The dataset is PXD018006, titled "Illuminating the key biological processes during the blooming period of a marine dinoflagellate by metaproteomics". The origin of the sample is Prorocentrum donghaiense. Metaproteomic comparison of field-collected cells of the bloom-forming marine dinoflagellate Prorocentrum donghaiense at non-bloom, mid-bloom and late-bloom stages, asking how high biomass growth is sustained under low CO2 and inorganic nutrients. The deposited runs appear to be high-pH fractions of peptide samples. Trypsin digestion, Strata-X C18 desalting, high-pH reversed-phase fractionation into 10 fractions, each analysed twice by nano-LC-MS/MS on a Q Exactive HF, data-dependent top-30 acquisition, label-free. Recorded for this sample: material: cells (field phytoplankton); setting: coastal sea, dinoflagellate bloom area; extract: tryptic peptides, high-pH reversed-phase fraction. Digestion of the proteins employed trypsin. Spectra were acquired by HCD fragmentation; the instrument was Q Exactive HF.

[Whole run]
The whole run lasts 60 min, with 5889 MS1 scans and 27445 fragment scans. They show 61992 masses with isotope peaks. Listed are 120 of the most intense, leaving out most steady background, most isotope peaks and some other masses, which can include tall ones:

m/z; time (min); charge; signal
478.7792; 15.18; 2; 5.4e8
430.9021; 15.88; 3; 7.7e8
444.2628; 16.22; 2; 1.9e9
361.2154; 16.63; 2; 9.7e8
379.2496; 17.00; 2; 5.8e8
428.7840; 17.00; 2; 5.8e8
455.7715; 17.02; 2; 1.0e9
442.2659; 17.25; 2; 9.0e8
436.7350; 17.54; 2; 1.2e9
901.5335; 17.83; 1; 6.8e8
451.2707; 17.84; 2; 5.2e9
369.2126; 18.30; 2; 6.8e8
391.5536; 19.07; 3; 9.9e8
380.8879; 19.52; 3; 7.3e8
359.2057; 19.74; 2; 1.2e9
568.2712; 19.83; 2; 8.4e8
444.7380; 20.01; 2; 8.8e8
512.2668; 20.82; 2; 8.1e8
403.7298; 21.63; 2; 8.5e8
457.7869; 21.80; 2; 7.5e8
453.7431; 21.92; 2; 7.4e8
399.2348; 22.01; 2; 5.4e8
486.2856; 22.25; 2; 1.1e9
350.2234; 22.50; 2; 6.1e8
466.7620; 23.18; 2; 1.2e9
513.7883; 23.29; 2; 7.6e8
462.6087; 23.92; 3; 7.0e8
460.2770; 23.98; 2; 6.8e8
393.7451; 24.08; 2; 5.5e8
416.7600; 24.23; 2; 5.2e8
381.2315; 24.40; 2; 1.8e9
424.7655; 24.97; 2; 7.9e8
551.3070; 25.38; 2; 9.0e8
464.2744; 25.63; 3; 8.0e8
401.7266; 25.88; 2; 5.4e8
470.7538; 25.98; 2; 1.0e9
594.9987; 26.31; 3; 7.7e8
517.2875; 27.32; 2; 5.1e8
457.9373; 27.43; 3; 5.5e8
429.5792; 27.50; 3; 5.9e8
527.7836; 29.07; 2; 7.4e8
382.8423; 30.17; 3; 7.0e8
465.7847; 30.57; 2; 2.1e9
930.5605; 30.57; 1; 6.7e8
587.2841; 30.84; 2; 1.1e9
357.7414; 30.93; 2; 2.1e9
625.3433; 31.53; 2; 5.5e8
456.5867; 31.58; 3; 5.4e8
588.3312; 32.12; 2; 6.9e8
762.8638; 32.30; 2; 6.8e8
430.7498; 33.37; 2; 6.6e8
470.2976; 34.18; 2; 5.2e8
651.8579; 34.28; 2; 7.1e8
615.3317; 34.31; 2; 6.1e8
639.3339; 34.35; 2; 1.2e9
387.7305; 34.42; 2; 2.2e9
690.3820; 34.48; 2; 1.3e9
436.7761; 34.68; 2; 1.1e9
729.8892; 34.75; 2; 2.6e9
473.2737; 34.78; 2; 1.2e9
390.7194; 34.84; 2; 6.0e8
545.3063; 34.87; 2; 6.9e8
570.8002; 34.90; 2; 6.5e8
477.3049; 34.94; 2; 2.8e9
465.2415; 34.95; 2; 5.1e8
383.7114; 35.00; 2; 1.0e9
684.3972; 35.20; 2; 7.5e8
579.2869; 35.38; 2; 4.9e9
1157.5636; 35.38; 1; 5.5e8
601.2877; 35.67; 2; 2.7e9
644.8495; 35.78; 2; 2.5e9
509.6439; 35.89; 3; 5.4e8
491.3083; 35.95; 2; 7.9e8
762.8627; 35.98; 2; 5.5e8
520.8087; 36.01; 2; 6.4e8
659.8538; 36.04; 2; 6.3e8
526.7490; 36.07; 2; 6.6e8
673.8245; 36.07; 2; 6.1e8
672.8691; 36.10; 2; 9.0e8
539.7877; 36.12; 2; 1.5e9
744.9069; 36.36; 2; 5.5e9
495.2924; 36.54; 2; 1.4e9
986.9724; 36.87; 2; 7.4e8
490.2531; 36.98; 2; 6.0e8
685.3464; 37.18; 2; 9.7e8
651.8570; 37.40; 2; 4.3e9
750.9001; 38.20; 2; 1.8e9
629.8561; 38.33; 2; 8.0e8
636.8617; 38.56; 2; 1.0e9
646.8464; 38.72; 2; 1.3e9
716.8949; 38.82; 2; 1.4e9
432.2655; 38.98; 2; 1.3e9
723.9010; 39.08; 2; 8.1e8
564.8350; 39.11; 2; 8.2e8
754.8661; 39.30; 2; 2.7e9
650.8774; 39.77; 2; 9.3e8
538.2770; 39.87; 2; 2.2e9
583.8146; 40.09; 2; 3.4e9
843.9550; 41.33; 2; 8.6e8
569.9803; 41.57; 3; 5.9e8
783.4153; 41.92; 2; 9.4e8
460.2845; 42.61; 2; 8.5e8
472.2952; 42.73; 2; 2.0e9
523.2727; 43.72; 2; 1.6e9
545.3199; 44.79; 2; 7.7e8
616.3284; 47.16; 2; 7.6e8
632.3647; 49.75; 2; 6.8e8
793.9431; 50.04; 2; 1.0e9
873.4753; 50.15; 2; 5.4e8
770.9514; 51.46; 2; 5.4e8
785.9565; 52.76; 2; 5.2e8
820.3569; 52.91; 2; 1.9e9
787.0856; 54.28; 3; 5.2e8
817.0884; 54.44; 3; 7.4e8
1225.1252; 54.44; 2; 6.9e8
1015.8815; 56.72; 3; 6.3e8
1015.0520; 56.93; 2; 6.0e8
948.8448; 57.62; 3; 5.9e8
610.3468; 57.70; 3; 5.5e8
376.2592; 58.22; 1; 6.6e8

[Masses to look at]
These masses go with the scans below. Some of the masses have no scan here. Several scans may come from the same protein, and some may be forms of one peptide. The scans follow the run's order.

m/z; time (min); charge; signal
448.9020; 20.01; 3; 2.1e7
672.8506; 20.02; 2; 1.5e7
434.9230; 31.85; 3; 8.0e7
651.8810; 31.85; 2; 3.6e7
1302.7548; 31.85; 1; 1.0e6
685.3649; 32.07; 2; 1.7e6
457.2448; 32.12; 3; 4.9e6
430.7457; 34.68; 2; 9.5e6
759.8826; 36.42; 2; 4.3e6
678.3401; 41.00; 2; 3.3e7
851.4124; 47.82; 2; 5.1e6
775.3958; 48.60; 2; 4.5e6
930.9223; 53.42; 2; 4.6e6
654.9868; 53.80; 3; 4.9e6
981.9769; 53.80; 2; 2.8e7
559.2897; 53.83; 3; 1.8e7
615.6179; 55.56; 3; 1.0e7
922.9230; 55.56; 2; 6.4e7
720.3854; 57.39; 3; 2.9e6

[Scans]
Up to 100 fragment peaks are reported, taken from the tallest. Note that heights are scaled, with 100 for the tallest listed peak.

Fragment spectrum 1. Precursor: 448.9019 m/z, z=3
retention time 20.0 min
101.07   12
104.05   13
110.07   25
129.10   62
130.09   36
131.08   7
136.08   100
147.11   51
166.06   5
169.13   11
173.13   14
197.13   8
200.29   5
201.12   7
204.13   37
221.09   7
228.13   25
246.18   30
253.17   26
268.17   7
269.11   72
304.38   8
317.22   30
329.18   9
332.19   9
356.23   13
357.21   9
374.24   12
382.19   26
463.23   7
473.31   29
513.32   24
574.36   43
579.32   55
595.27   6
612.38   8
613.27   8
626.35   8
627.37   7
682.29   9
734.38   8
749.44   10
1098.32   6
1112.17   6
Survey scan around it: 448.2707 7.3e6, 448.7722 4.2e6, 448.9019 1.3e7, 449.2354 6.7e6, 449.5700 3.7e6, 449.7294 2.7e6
Fragment assignments: 147.11 (y(1)) | 246.18 (y(2)) | 374.24 (y(3)) | 473.31 (y(4)) | 574.36 (y(5)) | 269.11 (b(2)) | 382.19 (b(3)) | 613.27 (b(6)) | 129.10 (y(1)-H2O) | 130.09 (y(1)-NH3) | 356.23 (y(3)-H2O) | 357.21 (y(3)-NH3) | 595.27 (b(6)-H2O) | 682.29 (b(7)-H2O) | 173.13 (internal-IS-CO) | 201.12 (internal-IS) | 228.13 (internal-VQ) | 329.18 (internal-TVQ) | 101.07 (Imm-Q) | 104.05 (Imm-M) | 110.07 (Imm-H)
Match: MHISSGSATVQVK
Estimated probability: 99%

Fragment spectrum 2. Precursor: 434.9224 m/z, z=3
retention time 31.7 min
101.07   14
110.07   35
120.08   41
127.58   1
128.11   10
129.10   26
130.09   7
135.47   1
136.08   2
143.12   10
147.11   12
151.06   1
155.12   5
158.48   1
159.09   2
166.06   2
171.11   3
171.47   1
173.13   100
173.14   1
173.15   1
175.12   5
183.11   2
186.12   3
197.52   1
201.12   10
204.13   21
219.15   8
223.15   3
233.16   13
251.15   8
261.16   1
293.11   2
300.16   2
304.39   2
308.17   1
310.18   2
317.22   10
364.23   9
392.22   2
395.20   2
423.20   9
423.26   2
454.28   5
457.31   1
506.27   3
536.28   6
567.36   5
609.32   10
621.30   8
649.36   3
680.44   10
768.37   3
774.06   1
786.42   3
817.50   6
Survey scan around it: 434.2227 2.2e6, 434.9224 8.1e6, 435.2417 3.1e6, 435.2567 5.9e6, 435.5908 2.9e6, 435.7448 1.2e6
Fragment assignments: 147.11 (y(1)) | 204.13 (y(2)) | 317.22 (y(3)) | 454.28 (y(4)) | 567.36 (y(5)) | 680.44 (y(6)) | 817.50 (y(7)) | 201.12 (b(2)) | 129.10 (y(1)-H2O) | 130.09 (y(1)-NH3) | 186.12 (y(2)-H2O) | 183.11 (b(2)-H2O) | 173.13 (a(2)) | 143.12 (internal-GI-CO) | 171.11 (internal-GI) | 223.15 (internal-IH-CO) | 251.15 (internal-IH) | 308.17 (internal-GIH) | 364.23 (internal-IHI) | 423.20 (internal-DGIH) | 110.07 (Imm-H)
Match: TVDGIHIIHLGK
Estimated probability: 99%

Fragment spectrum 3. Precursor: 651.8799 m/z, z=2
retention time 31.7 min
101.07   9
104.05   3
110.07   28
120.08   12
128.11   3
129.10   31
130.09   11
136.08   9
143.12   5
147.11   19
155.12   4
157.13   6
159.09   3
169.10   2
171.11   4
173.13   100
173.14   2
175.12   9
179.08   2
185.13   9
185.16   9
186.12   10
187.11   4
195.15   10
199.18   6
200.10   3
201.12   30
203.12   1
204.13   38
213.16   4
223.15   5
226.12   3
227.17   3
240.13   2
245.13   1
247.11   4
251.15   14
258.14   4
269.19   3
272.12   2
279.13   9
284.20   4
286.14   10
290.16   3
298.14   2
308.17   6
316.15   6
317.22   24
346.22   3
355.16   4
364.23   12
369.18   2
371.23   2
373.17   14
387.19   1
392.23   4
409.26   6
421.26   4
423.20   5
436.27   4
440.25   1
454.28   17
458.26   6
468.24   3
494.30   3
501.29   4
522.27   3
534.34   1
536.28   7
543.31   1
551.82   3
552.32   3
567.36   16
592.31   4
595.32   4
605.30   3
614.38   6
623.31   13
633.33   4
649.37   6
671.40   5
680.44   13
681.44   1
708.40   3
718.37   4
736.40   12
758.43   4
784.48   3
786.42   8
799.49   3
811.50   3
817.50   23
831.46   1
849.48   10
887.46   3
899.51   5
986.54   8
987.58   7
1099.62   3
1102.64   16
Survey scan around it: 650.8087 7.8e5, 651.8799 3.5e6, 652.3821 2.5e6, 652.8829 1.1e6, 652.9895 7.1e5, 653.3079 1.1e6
The same neutral mass as scan 2, at another charge and at about the same time. Shared peaks include that scan's b(2), y(1), y(2), y(3), y(4), y(5), y(6) and y(7).
Fragment assignments: 147.11 (y(1)) | 204.13 (y(2)) | 317.22 (y(3)) | 454.28 (y(4)) | 567.36 (y(5)) | 680.44 (y(6)) | 817.50 (y(7)) | 409.26 (y(7)++) | 1102.64 (y(10)) | 551.82 (y(10)++) | 201.12 (b(2)) | 316.15 (b(3)) | 373.17 (b(4)) | 623.31 (b(6)) | 736.40 (b(7)) | 849.48 (b(8)) | 986.54 (b(9)) | 1099.62 (b(10)) | 129.10 (y(1)-H2O) | 130.09 (y(1)-NH3) | 186.12 (y(2)-H2O) | 187.11 (y(2)-NH3) | 436.27 (y(4)-H2O) | 543.31 (y(10)-NH3++) | 298.14 (b(3)-H2O) | 355.16 (b(4)-H2O) | 605.30 (b(6)-H2O) | 173.13 (a(2)) | 595.32 (a(6)) | 708.40 (a(7)) | 143.12 (internal-GI-CO) | 171.11 (internal-GI) | 199.18 (internal-II-CO) | 223.15 (internal-IH-CO) | 227.17 (internal-II) | 251.15 (internal-IH) | 272.12 (internal-VDG) | 286.14 (internal-DGI) | 308.17 (internal-GIH) | 364.23 (internal-IHI) | 421.26 (internal-GIHI) | 423.20 (internal-DGIH) | 501.29 (internal-HIIH) | 110.07 (Imm-H) | 552.32 (y(10)++ M+1)
Match: TVDGIHIIHLGK
Estimated probability: 99%

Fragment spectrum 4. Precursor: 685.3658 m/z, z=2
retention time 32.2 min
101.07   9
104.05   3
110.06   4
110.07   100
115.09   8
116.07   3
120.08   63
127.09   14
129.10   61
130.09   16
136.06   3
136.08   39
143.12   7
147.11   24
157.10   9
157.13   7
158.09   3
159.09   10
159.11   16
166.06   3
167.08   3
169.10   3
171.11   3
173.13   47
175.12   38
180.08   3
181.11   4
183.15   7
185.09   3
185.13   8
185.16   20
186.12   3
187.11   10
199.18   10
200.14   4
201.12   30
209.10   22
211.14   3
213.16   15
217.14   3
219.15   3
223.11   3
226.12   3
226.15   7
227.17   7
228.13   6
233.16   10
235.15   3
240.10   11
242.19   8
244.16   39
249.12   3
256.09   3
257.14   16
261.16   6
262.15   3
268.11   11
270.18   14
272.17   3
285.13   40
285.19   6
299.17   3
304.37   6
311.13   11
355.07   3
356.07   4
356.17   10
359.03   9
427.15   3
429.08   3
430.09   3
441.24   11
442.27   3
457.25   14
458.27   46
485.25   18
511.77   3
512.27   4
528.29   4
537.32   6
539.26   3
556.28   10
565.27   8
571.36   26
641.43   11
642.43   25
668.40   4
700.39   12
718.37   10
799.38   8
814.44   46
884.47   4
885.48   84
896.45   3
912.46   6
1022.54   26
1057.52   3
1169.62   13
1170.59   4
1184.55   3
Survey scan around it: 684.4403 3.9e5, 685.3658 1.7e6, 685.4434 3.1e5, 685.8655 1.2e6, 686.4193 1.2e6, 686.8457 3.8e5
Fragment assignments: 175.12 (y(1)) | 458.27 (y(4)) | 571.36 (y(5)) | 700.39 (y(6)) | 814.44 (y(7)) | 885.48 (y(8)) | 1022.54 (y(9)) | 511.77 (y(9)++) | 1169.62 (y(10)) | 201.12 (b(2)) | 485.25 (b(4)) | 556.28 (b(5)) | 799.38 (b(7)) | 912.46 (b(8)) | 158.09 (y(1)-NH3) | 441.24 (y(4)-NH3) | 173.13 (a(2)) | 457.25 (a(4)) | 528.29 (a(5)) | 157.10 (internal-PS-CO) | 159.11 (internal-SV-CO) | 167.08 (internal-PS-H2O) | 169.10 (internal-SV-H2O) | 181.11 (internal-HA-CO) | 183.15 (internal-IP-CO) | 185.09 (internal-PS) | 187.11 (internal-SV) | 209.10 (internal-HA) | 211.14 (internal-IP) | 233.16 (internal-IF-CO) | 257.14 (internal-FH-CO) | 261.16 (internal-IF) | 285.13 (internal-FH) | 356.17 (internal-FHA) | 110.07 (Imm-H) | 120.08 (Imm-F) | 512.27 (y(9)++ M+1)
Match: SIFHANEIPSVR
Estimated probability: 99%

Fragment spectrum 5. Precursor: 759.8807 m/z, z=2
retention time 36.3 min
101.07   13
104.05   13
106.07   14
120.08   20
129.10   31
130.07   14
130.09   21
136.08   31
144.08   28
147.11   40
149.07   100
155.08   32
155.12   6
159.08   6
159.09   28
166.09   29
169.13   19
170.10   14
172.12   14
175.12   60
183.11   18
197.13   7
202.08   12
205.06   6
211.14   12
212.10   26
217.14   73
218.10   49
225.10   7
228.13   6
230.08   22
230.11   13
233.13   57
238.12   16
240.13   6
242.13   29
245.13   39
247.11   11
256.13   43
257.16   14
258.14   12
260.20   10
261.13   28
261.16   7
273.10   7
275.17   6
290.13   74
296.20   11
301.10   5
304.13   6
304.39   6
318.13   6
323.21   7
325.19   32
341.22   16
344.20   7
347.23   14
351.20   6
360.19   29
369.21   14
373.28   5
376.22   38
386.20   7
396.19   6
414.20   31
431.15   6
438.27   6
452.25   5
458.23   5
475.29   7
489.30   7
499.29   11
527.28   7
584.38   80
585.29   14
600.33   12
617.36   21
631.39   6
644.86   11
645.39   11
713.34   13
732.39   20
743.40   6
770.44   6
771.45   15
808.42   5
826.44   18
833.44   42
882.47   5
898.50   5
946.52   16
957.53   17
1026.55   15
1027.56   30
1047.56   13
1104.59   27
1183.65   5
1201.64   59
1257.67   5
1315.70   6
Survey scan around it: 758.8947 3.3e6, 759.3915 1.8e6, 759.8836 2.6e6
Fragment assignments: 147.11 (y(1)) | 275.17 (y(2)) | 376.22 (y(3)) | 489.30 (y(4)) | 617.36 (y(5)) | 732.39 (y(6)) | 833.44 (y(7)) | 946.52 (y(8)) | 1047.56 (y(9)) | 1104.59 (y(10)) | 1201.64 (y(11)) | 318.13 (b(2)) | 129.10 (y(1)-H2O) | 130.09 (y(1)-NH3) | 257.16 (y(2)-H2O) | 258.14 (y(2)-NH3) | 600.33 (y(5)-NH3) | 290.13 (a(2)) | 238.12 (internal-PGT-H2O) | 256.13 (internal-PGT) | 369.21 (internal-PGTL) | 458.23 (internal-LTN(deam)Q) | 585.29 (internal-PGTLTN(deam)) | 101.07 (Imm-Q) | 104.05 (Imm-M) | 159.09 (Imm-W)
Match: WMPGTLTN(deam)QITQK
Estimated probability: 98%

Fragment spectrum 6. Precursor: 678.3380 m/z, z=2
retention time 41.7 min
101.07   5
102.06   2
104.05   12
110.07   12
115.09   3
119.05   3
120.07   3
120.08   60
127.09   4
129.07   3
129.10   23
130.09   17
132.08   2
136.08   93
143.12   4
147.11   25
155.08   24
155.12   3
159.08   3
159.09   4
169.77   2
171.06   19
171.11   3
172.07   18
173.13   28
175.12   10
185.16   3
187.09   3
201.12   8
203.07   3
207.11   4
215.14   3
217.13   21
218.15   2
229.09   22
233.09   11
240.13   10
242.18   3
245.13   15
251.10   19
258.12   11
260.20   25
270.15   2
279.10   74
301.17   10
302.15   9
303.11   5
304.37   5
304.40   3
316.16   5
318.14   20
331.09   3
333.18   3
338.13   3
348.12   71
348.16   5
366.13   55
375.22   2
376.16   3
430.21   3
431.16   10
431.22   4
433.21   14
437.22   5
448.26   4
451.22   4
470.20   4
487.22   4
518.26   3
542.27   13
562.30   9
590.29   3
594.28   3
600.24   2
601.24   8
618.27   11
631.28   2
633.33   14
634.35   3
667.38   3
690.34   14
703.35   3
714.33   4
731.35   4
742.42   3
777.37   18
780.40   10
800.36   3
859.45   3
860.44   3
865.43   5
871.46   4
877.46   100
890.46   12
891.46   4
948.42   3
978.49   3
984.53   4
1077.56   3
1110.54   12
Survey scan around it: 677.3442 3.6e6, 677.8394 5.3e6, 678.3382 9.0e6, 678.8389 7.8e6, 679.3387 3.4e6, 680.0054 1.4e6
Fragment assignments: 147.11 (y(1)) | 260.20 (y(2)) | 448.26 (y(4)) | 562.30 (y(5)) | 633.33 (y(6)) | 780.40 (y(7)) | 877.46 (y(8)) | 1077.56 (y(10)) | 279.10 (b(2)) | 366.13 (b(3)) | 129.10 (y(1)-H2O) | 130.09 (y(1)-NH3) | 242.18 (y(2)-H2O) | 860.44 (y(8)-NH3) | 348.12 (b(3)-H2O) | 251.10 (a(2)) | 172.07 (internal-NG) | 173.13 (internal-SI-CO) | 201.12 (internal-SI) | 203.07 (internal-DS) | 217.13 (internal-PF-CO) | 245.13 (internal-PF) | 303.11 (internal-NGM) | 316.16 (internal-PFA) | 430.21 (internal-PFAN) | 487.22 (internal-PFANG) | 618.27 (internal-PFANGM) | 104.05 (Imm-M) | 120.08 (Imm-F) | 136.08 (Imm-Y)
Match: YDSIPFANGMIK
Estimated probability: 99%

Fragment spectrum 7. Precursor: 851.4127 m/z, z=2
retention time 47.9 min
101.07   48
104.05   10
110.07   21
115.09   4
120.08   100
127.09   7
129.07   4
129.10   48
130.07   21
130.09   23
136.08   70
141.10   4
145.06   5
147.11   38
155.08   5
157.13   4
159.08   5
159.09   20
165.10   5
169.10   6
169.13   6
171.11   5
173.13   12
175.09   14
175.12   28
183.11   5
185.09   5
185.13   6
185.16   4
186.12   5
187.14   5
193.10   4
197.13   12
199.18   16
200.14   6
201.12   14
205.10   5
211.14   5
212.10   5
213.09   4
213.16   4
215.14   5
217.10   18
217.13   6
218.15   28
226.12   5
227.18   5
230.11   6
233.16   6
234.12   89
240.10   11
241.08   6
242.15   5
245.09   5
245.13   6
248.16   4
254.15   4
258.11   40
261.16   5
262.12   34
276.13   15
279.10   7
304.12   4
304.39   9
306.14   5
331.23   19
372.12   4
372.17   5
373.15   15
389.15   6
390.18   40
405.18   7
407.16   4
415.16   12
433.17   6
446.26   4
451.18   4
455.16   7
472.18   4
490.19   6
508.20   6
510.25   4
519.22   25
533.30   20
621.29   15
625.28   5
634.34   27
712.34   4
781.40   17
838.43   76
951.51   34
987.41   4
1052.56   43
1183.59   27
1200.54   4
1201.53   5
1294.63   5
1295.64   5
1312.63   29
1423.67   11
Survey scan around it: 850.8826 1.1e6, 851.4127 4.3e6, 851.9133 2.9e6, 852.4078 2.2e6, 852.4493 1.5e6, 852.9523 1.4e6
Fragment assignments: 147.11 (y(1)) | 218.15 (y(2)) | 331.23 (y(3)) | 446.26 (y(4)) | 533.30 (y(5)) | 634.34 (y(6)) | 781.40 (y(7)) | 838.43 (y(8)) | 951.51 (y(9)) | 1052.56 (y(10)) | 1183.59 (y(11)) | 1312.63 (y(12)) | 262.12 (b(2)) | 390.18 (b(3)) | 519.22 (b(4)) | 129.10 (y(1)-H2O) | 130.09 (y(1)-NH3) | 200.14 (y(2)-H2O) | 201.12 (y(2)-NH3) | 1294.63 (y(12)-H2O) | 1423.67 (y(13)-NH3) | 712.34 (y(13)-NH3++) | 245.09 (b(2)-NH3) | 372.17 (b(3)-H2O) | 373.15 (b(3)-NH3) | 234.12 (a(2)) | 157.13 (internal-IA-CO) | 171.11 (internal-LG) | 185.13 (internal-IA) | 187.14 (internal-TL-CO) | 197.13 (internal-TL-H2O) | 205.10 (internal-GF) | 215.14 (internal-TL) | 230.11 (internal-QE-CO) | 240.10 (internal-QE-H2O) | 258.11 (internal-QE) | 276.13 (internal-FQ) | 306.14 (internal-GFT) | 389.15 (internal-QEM) | 405.18 (internal-FQE) | 451.18 (internal-FTSD) | 490.19 (internal-QEMT) | 101.07 (Imm-Q) | 104.05 (Imm-M) | 120.08 (Imm-F) | 1295.64 (y(12)-H2O M+1)
Match: NFQEMTLGFTSDIAK
Estimated probability: 99%

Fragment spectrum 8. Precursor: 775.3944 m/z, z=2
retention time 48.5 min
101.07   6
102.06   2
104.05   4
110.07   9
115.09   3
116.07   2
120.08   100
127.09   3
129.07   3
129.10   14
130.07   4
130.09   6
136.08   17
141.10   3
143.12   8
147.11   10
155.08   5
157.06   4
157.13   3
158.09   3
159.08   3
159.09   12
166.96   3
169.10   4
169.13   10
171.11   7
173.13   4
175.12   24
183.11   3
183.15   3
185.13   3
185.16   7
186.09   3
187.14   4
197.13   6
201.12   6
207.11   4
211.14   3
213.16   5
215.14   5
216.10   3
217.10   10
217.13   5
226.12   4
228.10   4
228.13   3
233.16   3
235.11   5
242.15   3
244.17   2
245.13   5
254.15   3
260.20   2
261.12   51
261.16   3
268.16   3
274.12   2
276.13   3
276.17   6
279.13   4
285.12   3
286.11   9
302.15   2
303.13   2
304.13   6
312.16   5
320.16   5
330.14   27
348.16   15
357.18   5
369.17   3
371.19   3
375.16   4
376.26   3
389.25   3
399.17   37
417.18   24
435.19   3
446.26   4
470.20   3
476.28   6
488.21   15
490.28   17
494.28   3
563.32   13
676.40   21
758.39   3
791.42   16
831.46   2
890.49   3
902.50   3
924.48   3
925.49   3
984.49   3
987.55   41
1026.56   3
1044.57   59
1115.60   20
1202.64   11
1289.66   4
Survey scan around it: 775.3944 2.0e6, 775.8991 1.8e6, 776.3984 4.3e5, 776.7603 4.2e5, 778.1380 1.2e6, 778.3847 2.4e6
Fragment assignments: 175.12 (y(1)) | 276.17 (y(2)) | 389.25 (y(3)) | 476.28 (y(4)) | 563.32 (y(5)) | 676.40 (y(6)) | 791.42 (y(7)) | 890.49 (y(8)) | 987.55 (y(9)) | 494.28 (y(9)++) | 1044.57 (y(10)) | 1115.60 (y(11)) | 1202.64 (y(12)) | 1289.66 (y(13)) | 261.12 (b(2)) | 348.16 (b(3)) | 435.19 (b(4)) | 158.09 (y(1)-NH3) | 1026.56 (y(10)-H2O) | 330.14 (b(3)-H2O) | 417.18 (b(4)-H2O) | 488.21 (b(5)-H2O) | 320.16 (a(3)) | 101.07 (internal-AG-CO) | 127.09 (internal-GP-CO) | 129.07 (internal-AG) | 155.08 (internal-GP) | 159.08 (internal-SA) | 169.13 (internal-PV-CO) | 173.13 (internal-IS-CO) | 183.11 (internal-IS-H2O) | 187.14 (internal-LT-CO) | 197.13 (internal-PV) | 201.12 (internal-IS) | 207.11 (internal-FS-CO) | 215.14 (internal-LT) | 216.10 (internal-SAG) | 217.10 (internal-FS-H2O) | 226.12 (internal-AGP) | 235.11 (internal-FS) | 254.15 (internal-GPV) | 303.13 (internal-SSAG) | 312.16 (internal-PVD) | 369.17 (internal-GPVD) | 120.08 (Imm-F)
Match: (ac)-AFSSAGPVDISSLTR
Estimated probability: 99%

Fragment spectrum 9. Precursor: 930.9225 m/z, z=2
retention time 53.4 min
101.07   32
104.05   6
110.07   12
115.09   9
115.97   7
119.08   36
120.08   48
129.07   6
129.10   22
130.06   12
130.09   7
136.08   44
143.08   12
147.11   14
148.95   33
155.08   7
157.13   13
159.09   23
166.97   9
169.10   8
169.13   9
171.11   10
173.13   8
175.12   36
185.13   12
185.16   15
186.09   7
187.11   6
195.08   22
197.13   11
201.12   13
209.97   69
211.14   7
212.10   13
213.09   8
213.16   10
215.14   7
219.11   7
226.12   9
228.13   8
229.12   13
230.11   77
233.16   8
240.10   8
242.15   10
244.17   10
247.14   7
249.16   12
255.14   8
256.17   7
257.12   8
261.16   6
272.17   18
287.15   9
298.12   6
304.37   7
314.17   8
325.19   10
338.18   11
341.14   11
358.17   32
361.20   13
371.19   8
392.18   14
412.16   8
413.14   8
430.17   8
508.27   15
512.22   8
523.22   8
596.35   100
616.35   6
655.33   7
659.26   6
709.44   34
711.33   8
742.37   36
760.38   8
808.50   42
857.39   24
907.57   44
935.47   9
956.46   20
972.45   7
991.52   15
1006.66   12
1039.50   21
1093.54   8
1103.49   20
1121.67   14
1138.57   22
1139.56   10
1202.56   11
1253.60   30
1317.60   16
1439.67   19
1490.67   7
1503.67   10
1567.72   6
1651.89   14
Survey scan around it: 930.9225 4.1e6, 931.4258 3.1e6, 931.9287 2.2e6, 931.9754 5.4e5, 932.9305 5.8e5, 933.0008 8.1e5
Fragment assignments: 175.12 (y(1)) | 361.20 (y(2)) | 508.27 (y(3)) | 655.33 (y(4)) | 742.37 (y(5)) | 857.39 (y(6)) | 956.46 (y(7)) | 1103.49 (y(8)) | 1202.56 (y(9)) | 1317.60 (y(10)) | 1503.67 (y(11)) | 230.11 (b(2)) | 358.17 (b(3)) | 1039.50 (y(8)-CH4SO) | 1138.57 (y(9)-CH4SO) | 1253.60 (y(10)-CH4SO) | 1439.67 (y(11)-CH4SO) | 212.10 (b(2)-H2O) | 213.09 (b(2)-NH3) | 430.17 (internal-QWD) | 101.07 (Imm-Q) | 104.05 (Imm-M) | 120.08 (Imm-F) | 159.09 (Imm-W)
Match: TQQWDVM(ox)VDSFFWR
Estimated probability: 99%

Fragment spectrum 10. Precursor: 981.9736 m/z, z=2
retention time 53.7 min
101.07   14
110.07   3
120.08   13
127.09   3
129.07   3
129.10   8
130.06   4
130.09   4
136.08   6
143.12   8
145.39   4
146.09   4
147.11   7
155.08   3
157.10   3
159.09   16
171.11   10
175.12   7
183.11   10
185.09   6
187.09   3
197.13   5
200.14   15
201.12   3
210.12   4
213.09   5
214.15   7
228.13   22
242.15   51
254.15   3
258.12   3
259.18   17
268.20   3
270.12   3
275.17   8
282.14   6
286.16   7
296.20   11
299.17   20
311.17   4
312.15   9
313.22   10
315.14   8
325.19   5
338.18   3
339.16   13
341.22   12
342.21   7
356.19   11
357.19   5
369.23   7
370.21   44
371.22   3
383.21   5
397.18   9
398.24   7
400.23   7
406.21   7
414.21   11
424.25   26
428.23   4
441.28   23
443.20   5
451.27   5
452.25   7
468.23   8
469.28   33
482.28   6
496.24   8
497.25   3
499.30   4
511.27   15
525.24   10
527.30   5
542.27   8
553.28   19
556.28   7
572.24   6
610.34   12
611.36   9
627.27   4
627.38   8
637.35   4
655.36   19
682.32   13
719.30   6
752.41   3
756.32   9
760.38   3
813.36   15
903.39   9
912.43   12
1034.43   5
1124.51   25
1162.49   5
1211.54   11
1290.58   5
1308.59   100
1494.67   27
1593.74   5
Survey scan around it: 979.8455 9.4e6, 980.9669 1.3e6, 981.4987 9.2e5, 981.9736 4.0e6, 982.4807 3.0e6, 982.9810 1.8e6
Fragment assignments: 147.11 (y(1)) | 275.17 (y(3)) | 406.21 (y(4)) | 553.28 (y(5)) | 682.32 (y(6)) | 813.36 (y(7)) | 912.43 (y(8)) | 1124.51 (y(10)) | 1211.54 (y(11)) | 1308.59 (y(12)) | 1494.67 (y(13)) | 1593.74 (y(14)) | 129.07 (b(2)) | 242.15 (b(3)) | 370.21 (b(4)) | 469.28 (b(5)) | 655.36 (b(6)) | 752.41 (b(7)) | 129.10 (y(1)-H2O) | 130.09 (y(1)-NH3) | 200.14 (y(2)-H2O) | 201.12 (y(2)-NH3) | 1290.58 (y(12)-H2O) | 451.27 (b(5)-H2O) | 452.25 (b(5)-NH3) | 637.35 (b(6)-H2O) | 101.07 (a(2)) | 214.15 (a(3)) | 342.21 (a(4)) | 441.28 (a(5)) | 143.12 (internal-GI-CO) | 157.10 (internal-PS-CO) | 171.11 (internal-GI) | 185.09 (internal-PS) | 213.09 (internal-PD) | 228.13 (internal-QV) | 282.14 (internal-PSP) | 286.16 (internal-VW) | 299.17 (internal-GIQ) | 312.15 (internal-PDV) | 341.22 (internal-IQV) | 383.21 (internal-VWP) | 398.24 (internal-GIQV) | 414.21 (internal-QVW) | 443.20 (internal-PDVM) | 468.23 (internal-WPSP) | 496.24 (internal-PSPDV) | 511.27 (internal-QVWP) | 527.30 (internal-IQVW) | 572.24 (internal-PDVME) | 719.30 (internal-PDVMEF) | 120.08 (Imm-F) | 159.09 (Imm-W)
Match: AGIQVWPSPDVMEFMGAK
Estimated probability: 99%

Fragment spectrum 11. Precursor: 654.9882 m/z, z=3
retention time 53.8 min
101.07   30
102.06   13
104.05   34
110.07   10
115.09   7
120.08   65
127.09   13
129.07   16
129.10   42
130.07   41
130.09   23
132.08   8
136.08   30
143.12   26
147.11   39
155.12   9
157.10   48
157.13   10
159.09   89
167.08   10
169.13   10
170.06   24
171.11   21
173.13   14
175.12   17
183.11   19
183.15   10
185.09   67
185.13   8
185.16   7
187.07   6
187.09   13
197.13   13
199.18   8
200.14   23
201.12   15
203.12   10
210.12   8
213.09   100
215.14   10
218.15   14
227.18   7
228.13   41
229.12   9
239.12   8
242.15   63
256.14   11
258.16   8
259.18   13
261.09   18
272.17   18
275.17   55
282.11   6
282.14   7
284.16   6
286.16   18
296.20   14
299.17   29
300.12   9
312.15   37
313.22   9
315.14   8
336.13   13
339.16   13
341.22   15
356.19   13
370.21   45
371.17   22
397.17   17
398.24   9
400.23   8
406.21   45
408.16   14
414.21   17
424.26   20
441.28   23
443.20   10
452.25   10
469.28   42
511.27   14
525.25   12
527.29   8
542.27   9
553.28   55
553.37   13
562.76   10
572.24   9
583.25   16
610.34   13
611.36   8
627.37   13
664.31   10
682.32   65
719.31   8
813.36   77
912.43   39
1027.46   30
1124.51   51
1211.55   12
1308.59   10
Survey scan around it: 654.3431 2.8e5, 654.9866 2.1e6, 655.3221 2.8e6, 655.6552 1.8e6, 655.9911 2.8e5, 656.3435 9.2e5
Same neutral mass as scan 10, in a different charge state and at about the same time. Recurring here: scan 10's y(4), y(5), y(6), y(7), y(8), y(10), y(11) and y(12).
Fragment assignments: 147.11 (y(1)) | 218.15 (y(2)) | 275.17 (y(3)) | 406.21 (y(4)) | 553.28 (y(5)) | 682.32 (y(6)) | 813.36 (y(7)) | 912.43 (y(8)) | 1027.46 (y(9)) | 1124.51 (y(10)) | 562.76 (y(10)++) | 1211.55 (y(11)) | 1308.59 (y(12)) | 129.07 (b(2)) | 242.15 (b(3)) | 370.21 (b(4)) | 469.28 (b(5)) | 129.10 (y(1)-H2O) | 130.09 (y(1)-NH3) | 200.14 (y(2)-H2O) | 201.12 (y(2)-NH3) | 664.31 (y(6)-H2O) | 452.25 (b(5)-NH3) | 101.07 (a(2)) | 441.28 (a(5)) | 143.12 (internal-GI-CO) | 157.10 (internal-PS-CO) | 167.08 (internal-PS-H2O) | 171.11 (internal-GI) | 185.09 (internal-PS) | 213.09 (internal-PD) | 228.13 (internal-QV) | 258.16 (internal-VW-CO) | 261.09 (internal-ME) | 282.11 (internal-SPD-H2O) | 282.14 (internal-PSP) | 286.16 (internal-VW) | 299.17 (internal-GIQ) | 300.12 (internal-SPD) | 312.15 (internal-PDV) | 341.22 (internal-IQV) | 371.17 (internal-WPS) | 397.17 (internal-PSPD) | 398.24 (internal-GIQV) | 408.16 (internal-MEF) | 414.21 (internal-QVW) | 443.20 (internal-PDVM) | 511.27 (internal-QVWP) | 527.29 (internal-IQVW) | 572.24 (internal-PDVME) | 719.31 (internal-PDVMEF) | 102.06 (Imm-E) | 104.05 (Imm-M) | 120.08 (Imm-F) | 159.09 (Imm-W)
Match: AGIQVWPSPDVMEFMGAK
Estimated probability: 99%

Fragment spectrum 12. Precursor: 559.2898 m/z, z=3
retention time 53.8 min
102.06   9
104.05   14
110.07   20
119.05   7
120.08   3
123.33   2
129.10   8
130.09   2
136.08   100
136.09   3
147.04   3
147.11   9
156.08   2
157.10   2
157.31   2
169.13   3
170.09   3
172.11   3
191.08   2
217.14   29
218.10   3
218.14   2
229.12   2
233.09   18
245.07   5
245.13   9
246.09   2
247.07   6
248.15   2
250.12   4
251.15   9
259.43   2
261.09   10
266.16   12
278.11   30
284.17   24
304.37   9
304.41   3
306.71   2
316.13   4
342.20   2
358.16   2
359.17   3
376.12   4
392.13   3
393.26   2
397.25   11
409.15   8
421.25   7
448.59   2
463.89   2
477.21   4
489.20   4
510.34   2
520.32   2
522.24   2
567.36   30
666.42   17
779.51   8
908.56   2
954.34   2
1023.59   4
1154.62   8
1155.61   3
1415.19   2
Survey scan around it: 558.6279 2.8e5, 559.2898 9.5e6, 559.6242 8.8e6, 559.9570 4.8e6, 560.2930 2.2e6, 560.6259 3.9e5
Fragment assignments: 147.11 (y(1)) | 284.17 (y(2)) | 397.25 (y(3)) | 510.34 (y(4)) | 567.36 (y(5)) | 666.42 (y(6)) | 779.51 (y(7)) | 908.56 (y(8)) | 1023.59 (y(9)) | 1154.62 (y(10)) | 278.11 (b(2)) | 409.15 (b(3)) | 522.24 (b(4)) | 129.10 (y(1)-H2O) | 130.09 (y(1)-NH3) | 266.16 (y(2)-H2O) | 261.09 (b(2)-NH3) | 392.13 (b(3)-NH3) | 250.12 (a(2)) | 157.10 (internal-VG) | 217.14 (internal-MI-CO) | 218.10 (internal-NM-CO) | 245.07 (internal-DE) | 245.13 (internal-MI) | 246.09 (internal-NM) | 247.07 (internal-MD) | 251.15 (internal-IH) | 342.20 (internal-ELV) | 358.16 (internal-DEL) | 376.12 (internal-MDE) | 421.25 (internal-GIIH) | 489.20 (internal-IMDE) | 102.06 (Imm-E) | 104.05 (Imm-M) | 110.07 (Imm-H) | 136.08 (Imm-Y)
Match: YNMIMDELVGIIHK
Estimated probability: 99%

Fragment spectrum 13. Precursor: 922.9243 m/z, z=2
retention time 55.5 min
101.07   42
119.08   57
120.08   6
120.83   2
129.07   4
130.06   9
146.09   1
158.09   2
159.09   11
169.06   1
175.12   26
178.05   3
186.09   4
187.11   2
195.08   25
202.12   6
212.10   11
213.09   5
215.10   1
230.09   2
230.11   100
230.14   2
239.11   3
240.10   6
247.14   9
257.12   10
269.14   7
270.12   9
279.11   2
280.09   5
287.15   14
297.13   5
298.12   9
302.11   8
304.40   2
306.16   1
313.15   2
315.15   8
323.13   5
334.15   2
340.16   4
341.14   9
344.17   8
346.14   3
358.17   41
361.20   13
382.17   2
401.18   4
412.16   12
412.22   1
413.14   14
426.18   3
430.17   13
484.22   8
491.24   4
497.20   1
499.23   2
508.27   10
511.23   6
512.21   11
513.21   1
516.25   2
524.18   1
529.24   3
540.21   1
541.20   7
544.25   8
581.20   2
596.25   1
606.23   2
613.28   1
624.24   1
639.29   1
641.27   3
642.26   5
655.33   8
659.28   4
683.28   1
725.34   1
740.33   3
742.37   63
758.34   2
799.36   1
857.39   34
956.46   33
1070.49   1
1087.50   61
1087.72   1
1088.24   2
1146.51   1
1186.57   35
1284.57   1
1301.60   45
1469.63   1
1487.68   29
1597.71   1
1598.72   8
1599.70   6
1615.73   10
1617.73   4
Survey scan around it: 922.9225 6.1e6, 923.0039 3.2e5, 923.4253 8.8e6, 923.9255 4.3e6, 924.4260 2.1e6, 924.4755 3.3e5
Against scan 9, this peptide measures about 16.00 Da lighter. Shared peaks include scan 9's b(3), y(1), y(2), y(3), y(4), y(5), y(6) and y(7). Shifted by that mass: that scan's y(8) to 1087.50, y(9) to 1186.57, y(10) to 1301.60, y(11) to 1487.68.
Fragment assignments: 175.12 (y(1)) | 361.20 (y(2)) | 508.27 (y(3)) | 655.33 (y(4)) | 742.37 (y(5)) | 857.39 (y(6)) | 956.46 (y(7)) | 1087.50 (y(8)) | 1186.57 (y(9)) | 1301.60 (y(10)) | 1487.68 (y(11)) | 1615.73 (y(12)) | 230.11 (b(2)) | 358.17 (b(3)) | 544.25 (b(4)) | 659.28 (b(5)) | 758.34 (b(6)) | 158.09 (y(1)-NH3) | 344.17 (y(2)-NH3) | 491.24 (y(3)-NH3) | 725.34 (y(5)-NH3) | 1284.57 (y(10)-NH3) | 799.36 (y(12)-H2O++) | 212.10 (b(2)-H2O) | 213.09 (b(2)-NH3) | 340.16 (b(3)-H2O) | 341.14 (b(3)-NH3) | 641.27 (b(5)-H2O) | 642.26 (b(5)-NH3) | 740.33 (b(6)-H2O) | 202.12 (a(2)) | 516.25 (a(4)) | 187.11 (internal-DV-CO) | 215.10 (internal-DV) | 257.12 (internal-QQ) | 287.15 (internal-QW-CO) | 302.11 (internal-WD) | 306.16 (internal-FW-CO) | 315.15 (internal-QW) | 334.15 (internal-FW) | 346.14 (internal-DVM) | 382.17 (internal-SFF) | 401.18 (internal-WDV) | 430.17 (internal-QWD) | 497.20 (internal-DSFF) | 529.24 (internal-QWDV) | 101.07 (Imm-Q) | 120.08 (Imm-F) | 159.09 (Imm-W)
Match: TQQWDVMVDSFFWR
Estimated probability: 99%

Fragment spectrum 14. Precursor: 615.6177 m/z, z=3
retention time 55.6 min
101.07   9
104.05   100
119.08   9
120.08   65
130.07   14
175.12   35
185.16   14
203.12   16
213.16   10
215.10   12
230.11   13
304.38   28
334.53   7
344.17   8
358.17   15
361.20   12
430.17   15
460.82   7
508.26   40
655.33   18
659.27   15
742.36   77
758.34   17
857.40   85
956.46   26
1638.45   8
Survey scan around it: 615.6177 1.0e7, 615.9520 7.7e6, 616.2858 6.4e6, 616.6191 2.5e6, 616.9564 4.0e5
The same neutral mass as scan 13, in a different charge state and at about the same time. Recurring here: scan 13's b(6), y(1), y(2), y(3), y(4), y(5), y(6) and y(7).
Fragment assignments: 175.12 (y(1)) | 361.20 (y(2)) | 508.26 (y(3)) | 655.33 (y(4)) | 742.36 (y(5)) | 857.40 (y(6)) | 956.46 (y(7)) | 230.11 (b(2)) | 358.17 (b(3)) | 659.27 (b(5)) | 758.34 (b(6)) | 344.17 (y(2)-NH3) | 215.10 (internal-DV) | 430.17 (internal-QWD) | 101.07 (Imm-Q) | 104.05 (Imm-M) | 120.08 (Imm-F)
Match: TQQWDVMVDSFFWR
Estimated probability: 99%

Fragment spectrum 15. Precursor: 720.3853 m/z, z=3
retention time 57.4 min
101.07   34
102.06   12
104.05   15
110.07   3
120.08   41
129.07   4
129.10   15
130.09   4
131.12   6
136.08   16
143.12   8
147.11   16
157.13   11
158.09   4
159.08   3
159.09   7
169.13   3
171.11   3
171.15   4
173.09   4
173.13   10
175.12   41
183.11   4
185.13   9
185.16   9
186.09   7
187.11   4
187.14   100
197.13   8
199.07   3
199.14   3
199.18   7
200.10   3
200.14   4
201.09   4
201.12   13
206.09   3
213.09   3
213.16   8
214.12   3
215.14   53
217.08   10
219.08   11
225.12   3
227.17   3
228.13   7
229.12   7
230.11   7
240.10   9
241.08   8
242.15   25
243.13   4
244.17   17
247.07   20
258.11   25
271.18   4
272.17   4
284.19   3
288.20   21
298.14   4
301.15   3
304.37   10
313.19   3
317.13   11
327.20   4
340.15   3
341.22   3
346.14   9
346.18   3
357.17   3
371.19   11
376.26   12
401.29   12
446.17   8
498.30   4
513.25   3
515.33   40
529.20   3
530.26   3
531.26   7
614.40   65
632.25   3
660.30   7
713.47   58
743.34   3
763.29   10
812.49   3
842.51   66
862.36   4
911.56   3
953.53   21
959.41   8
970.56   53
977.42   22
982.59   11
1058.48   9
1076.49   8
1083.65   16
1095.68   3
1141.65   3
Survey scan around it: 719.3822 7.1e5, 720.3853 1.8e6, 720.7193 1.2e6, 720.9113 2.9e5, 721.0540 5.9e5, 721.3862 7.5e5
Fragment assignments: 175.12 (y(1)) | 288.20 (y(2)) | 401.29 (y(3)) | 515.33 (y(4)) | 614.40 (y(5)) | 713.47 (y(6)) | 842.51 (y(7)) | 970.56 (y(8)) | 1083.65 (y(9)) | 215.14 (b(2)) | 346.18 (b(3)) | 531.26 (b(5)) | 660.30 (b(6)) | 977.42 (b(9)) | 1076.49 (b(10)) | 158.09 (y(1)-NH3) | 271.18 (y(2)-NH3) | 498.30 (y(4)-NH3) | 953.53 (y(8)-NH3) | 197.13 (b(2)-H2O) | 513.25 (b(5)-H2O) | 743.34 (b(7)-H2O) | 959.41 (b(9)-H2O) | 1058.48 (b(10)-H2O) | 187.14 (a(2)) | 171.15 (internal-VV-CO) | 185.16 (internal-VL-CO) | 186.09 (internal-GQ) | 199.07 (internal-TD-H2O) | 199.14 (internal-VV) | 199.18 (internal-LL-CO) | 200.14 (internal-NL-CO) | 201.12 (internal-EV-CO) | 213.16 (internal-VL) | 214.12 (internal-VN) | 217.08 (internal-TD) | 227.17 (internal-LL) | 228.13 (internal-NL) | 229.12 (internal-EV) | 230.11 (internal-QE-CO) | 240.10 (internal-QE-H2O) | 242.15 (internal-LQ) | 258.11 (internal-QE) | 313.19 (internal-VVN) | 317.13 (internal-MGQ) | 327.20 (internal-VNL) | 341.22 (internal-VLQ) | 357.17 (internal-QEV) | 371.19 (internal-LQE) | 446.17 (internal-MGQE) | 101.07 (Imm-Q) | 102.06 (Imm-E) | 104.05 (Imm-M)
Match: TIMGQETTDVLQEVVNLLR
Estimated probability: 99%

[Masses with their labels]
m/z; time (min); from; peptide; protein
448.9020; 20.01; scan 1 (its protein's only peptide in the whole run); MHISSGSATVQVK; Uncharacterized protein (A0ABN9Y2A2) (rests on one peptide)
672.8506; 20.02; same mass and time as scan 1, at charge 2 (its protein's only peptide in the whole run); MHISSGSATVQVK; Uncharacterized protein (A0ABN9Y2A2) (rests on one peptide)
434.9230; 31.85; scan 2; TVDGIHIIHLGK; 40S ribosomal protein SA (A0ABN9R2S4)
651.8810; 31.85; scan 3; TVDGIHIIHLGK; 40S ribosomal protein SA (A0ABN9R2S4)
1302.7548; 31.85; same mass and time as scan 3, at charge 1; TVDGIHIIHLGK; 40S ribosomal protein SA (A0ABN9R2S4)
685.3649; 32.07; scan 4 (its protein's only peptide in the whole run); SIFHANEIPSVR; EF-hand domain-containing protein (A0ABN9ULA0) (rests on one peptide)
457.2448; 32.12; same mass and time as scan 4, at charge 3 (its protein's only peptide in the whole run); SIFHANEIPSVR; EF-hand domain-containing protein (A0ABN9ULA0) (rests on one peptide)
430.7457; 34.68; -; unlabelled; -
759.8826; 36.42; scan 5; WMPGTLTN(deam)QITQK; 40S ribosomal protein SA (A0ABN9R2S4)
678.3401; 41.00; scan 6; YDSIPFANGMIK; phosphoglycerate mutase (2,3-diphosphoglycerate-dependent) (A0ABN9XF13)
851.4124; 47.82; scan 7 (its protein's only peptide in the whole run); NFQEMTLGFTSDIAK; ATP synthase subunit a, chloroplastic (A0ABN9XX93) (rests on one peptide)
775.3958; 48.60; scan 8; (ac)-AFSSAGPVDISSLTR; phosphoglycerate mutase (2,3-diphosphoglycerate-dependent) (A0ABN9XF13)
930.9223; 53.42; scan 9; TQQWDVM(ox)VDSFFWR; 40S ribosomal protein SA (A0ABN9R2S4)
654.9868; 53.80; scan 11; AGIQVWPSPDVMEFMGAK; phosphoglycerate mutase (2,3-diphosphoglycerate-dependent) (A0ABN9XF13)
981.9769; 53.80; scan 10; AGIQVWPSPDVMEFMGAK; phosphoglycerate mutase (2,3-diphosphoglycerate-dependent) (A0ABN9XF13)
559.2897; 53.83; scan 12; YNMIMDELVGIIHK; phosphoglycerate mutase (2,3-diphosphoglycerate-dependent) (A0ABN9XF13)
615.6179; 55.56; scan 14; TQQWDVMVDSFFWR; 40S ribosomal protein SA (A0ABN9R2S4)
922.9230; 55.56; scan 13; TQQWDVMVDSFFWR; 40S ribosomal protein SA (A0ABN9R2S4)
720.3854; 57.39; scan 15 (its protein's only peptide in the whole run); TIMGQETTDVLQEVVNLLR; Tetratricopeptide repeat protein 30 (A0ABN9W987) (rests on one peptide)

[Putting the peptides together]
- Scans 2, 3, 5, 9, 13 and 14: 3 peptides of 40S ribosomal protein SA (PCOR1329_LOCUS17109, A0ABN9R2S4, Prorocentrum cordatum). These scans cover residues 535-546, 596-608 and 685-698 of its 766 residues.
- Scans 6, 8, 10, 11 and 12: 4 peptides of phosphoglycerate mutase (2,3-diphosphoglycerate-dependent) (PCOR1329_LOCUS76155, A0ABN9XF13, Prorocentrum cordatum). These scans cover residues 2-16, 721-734, 925-936 and 1427-1444 of its 1992 residues.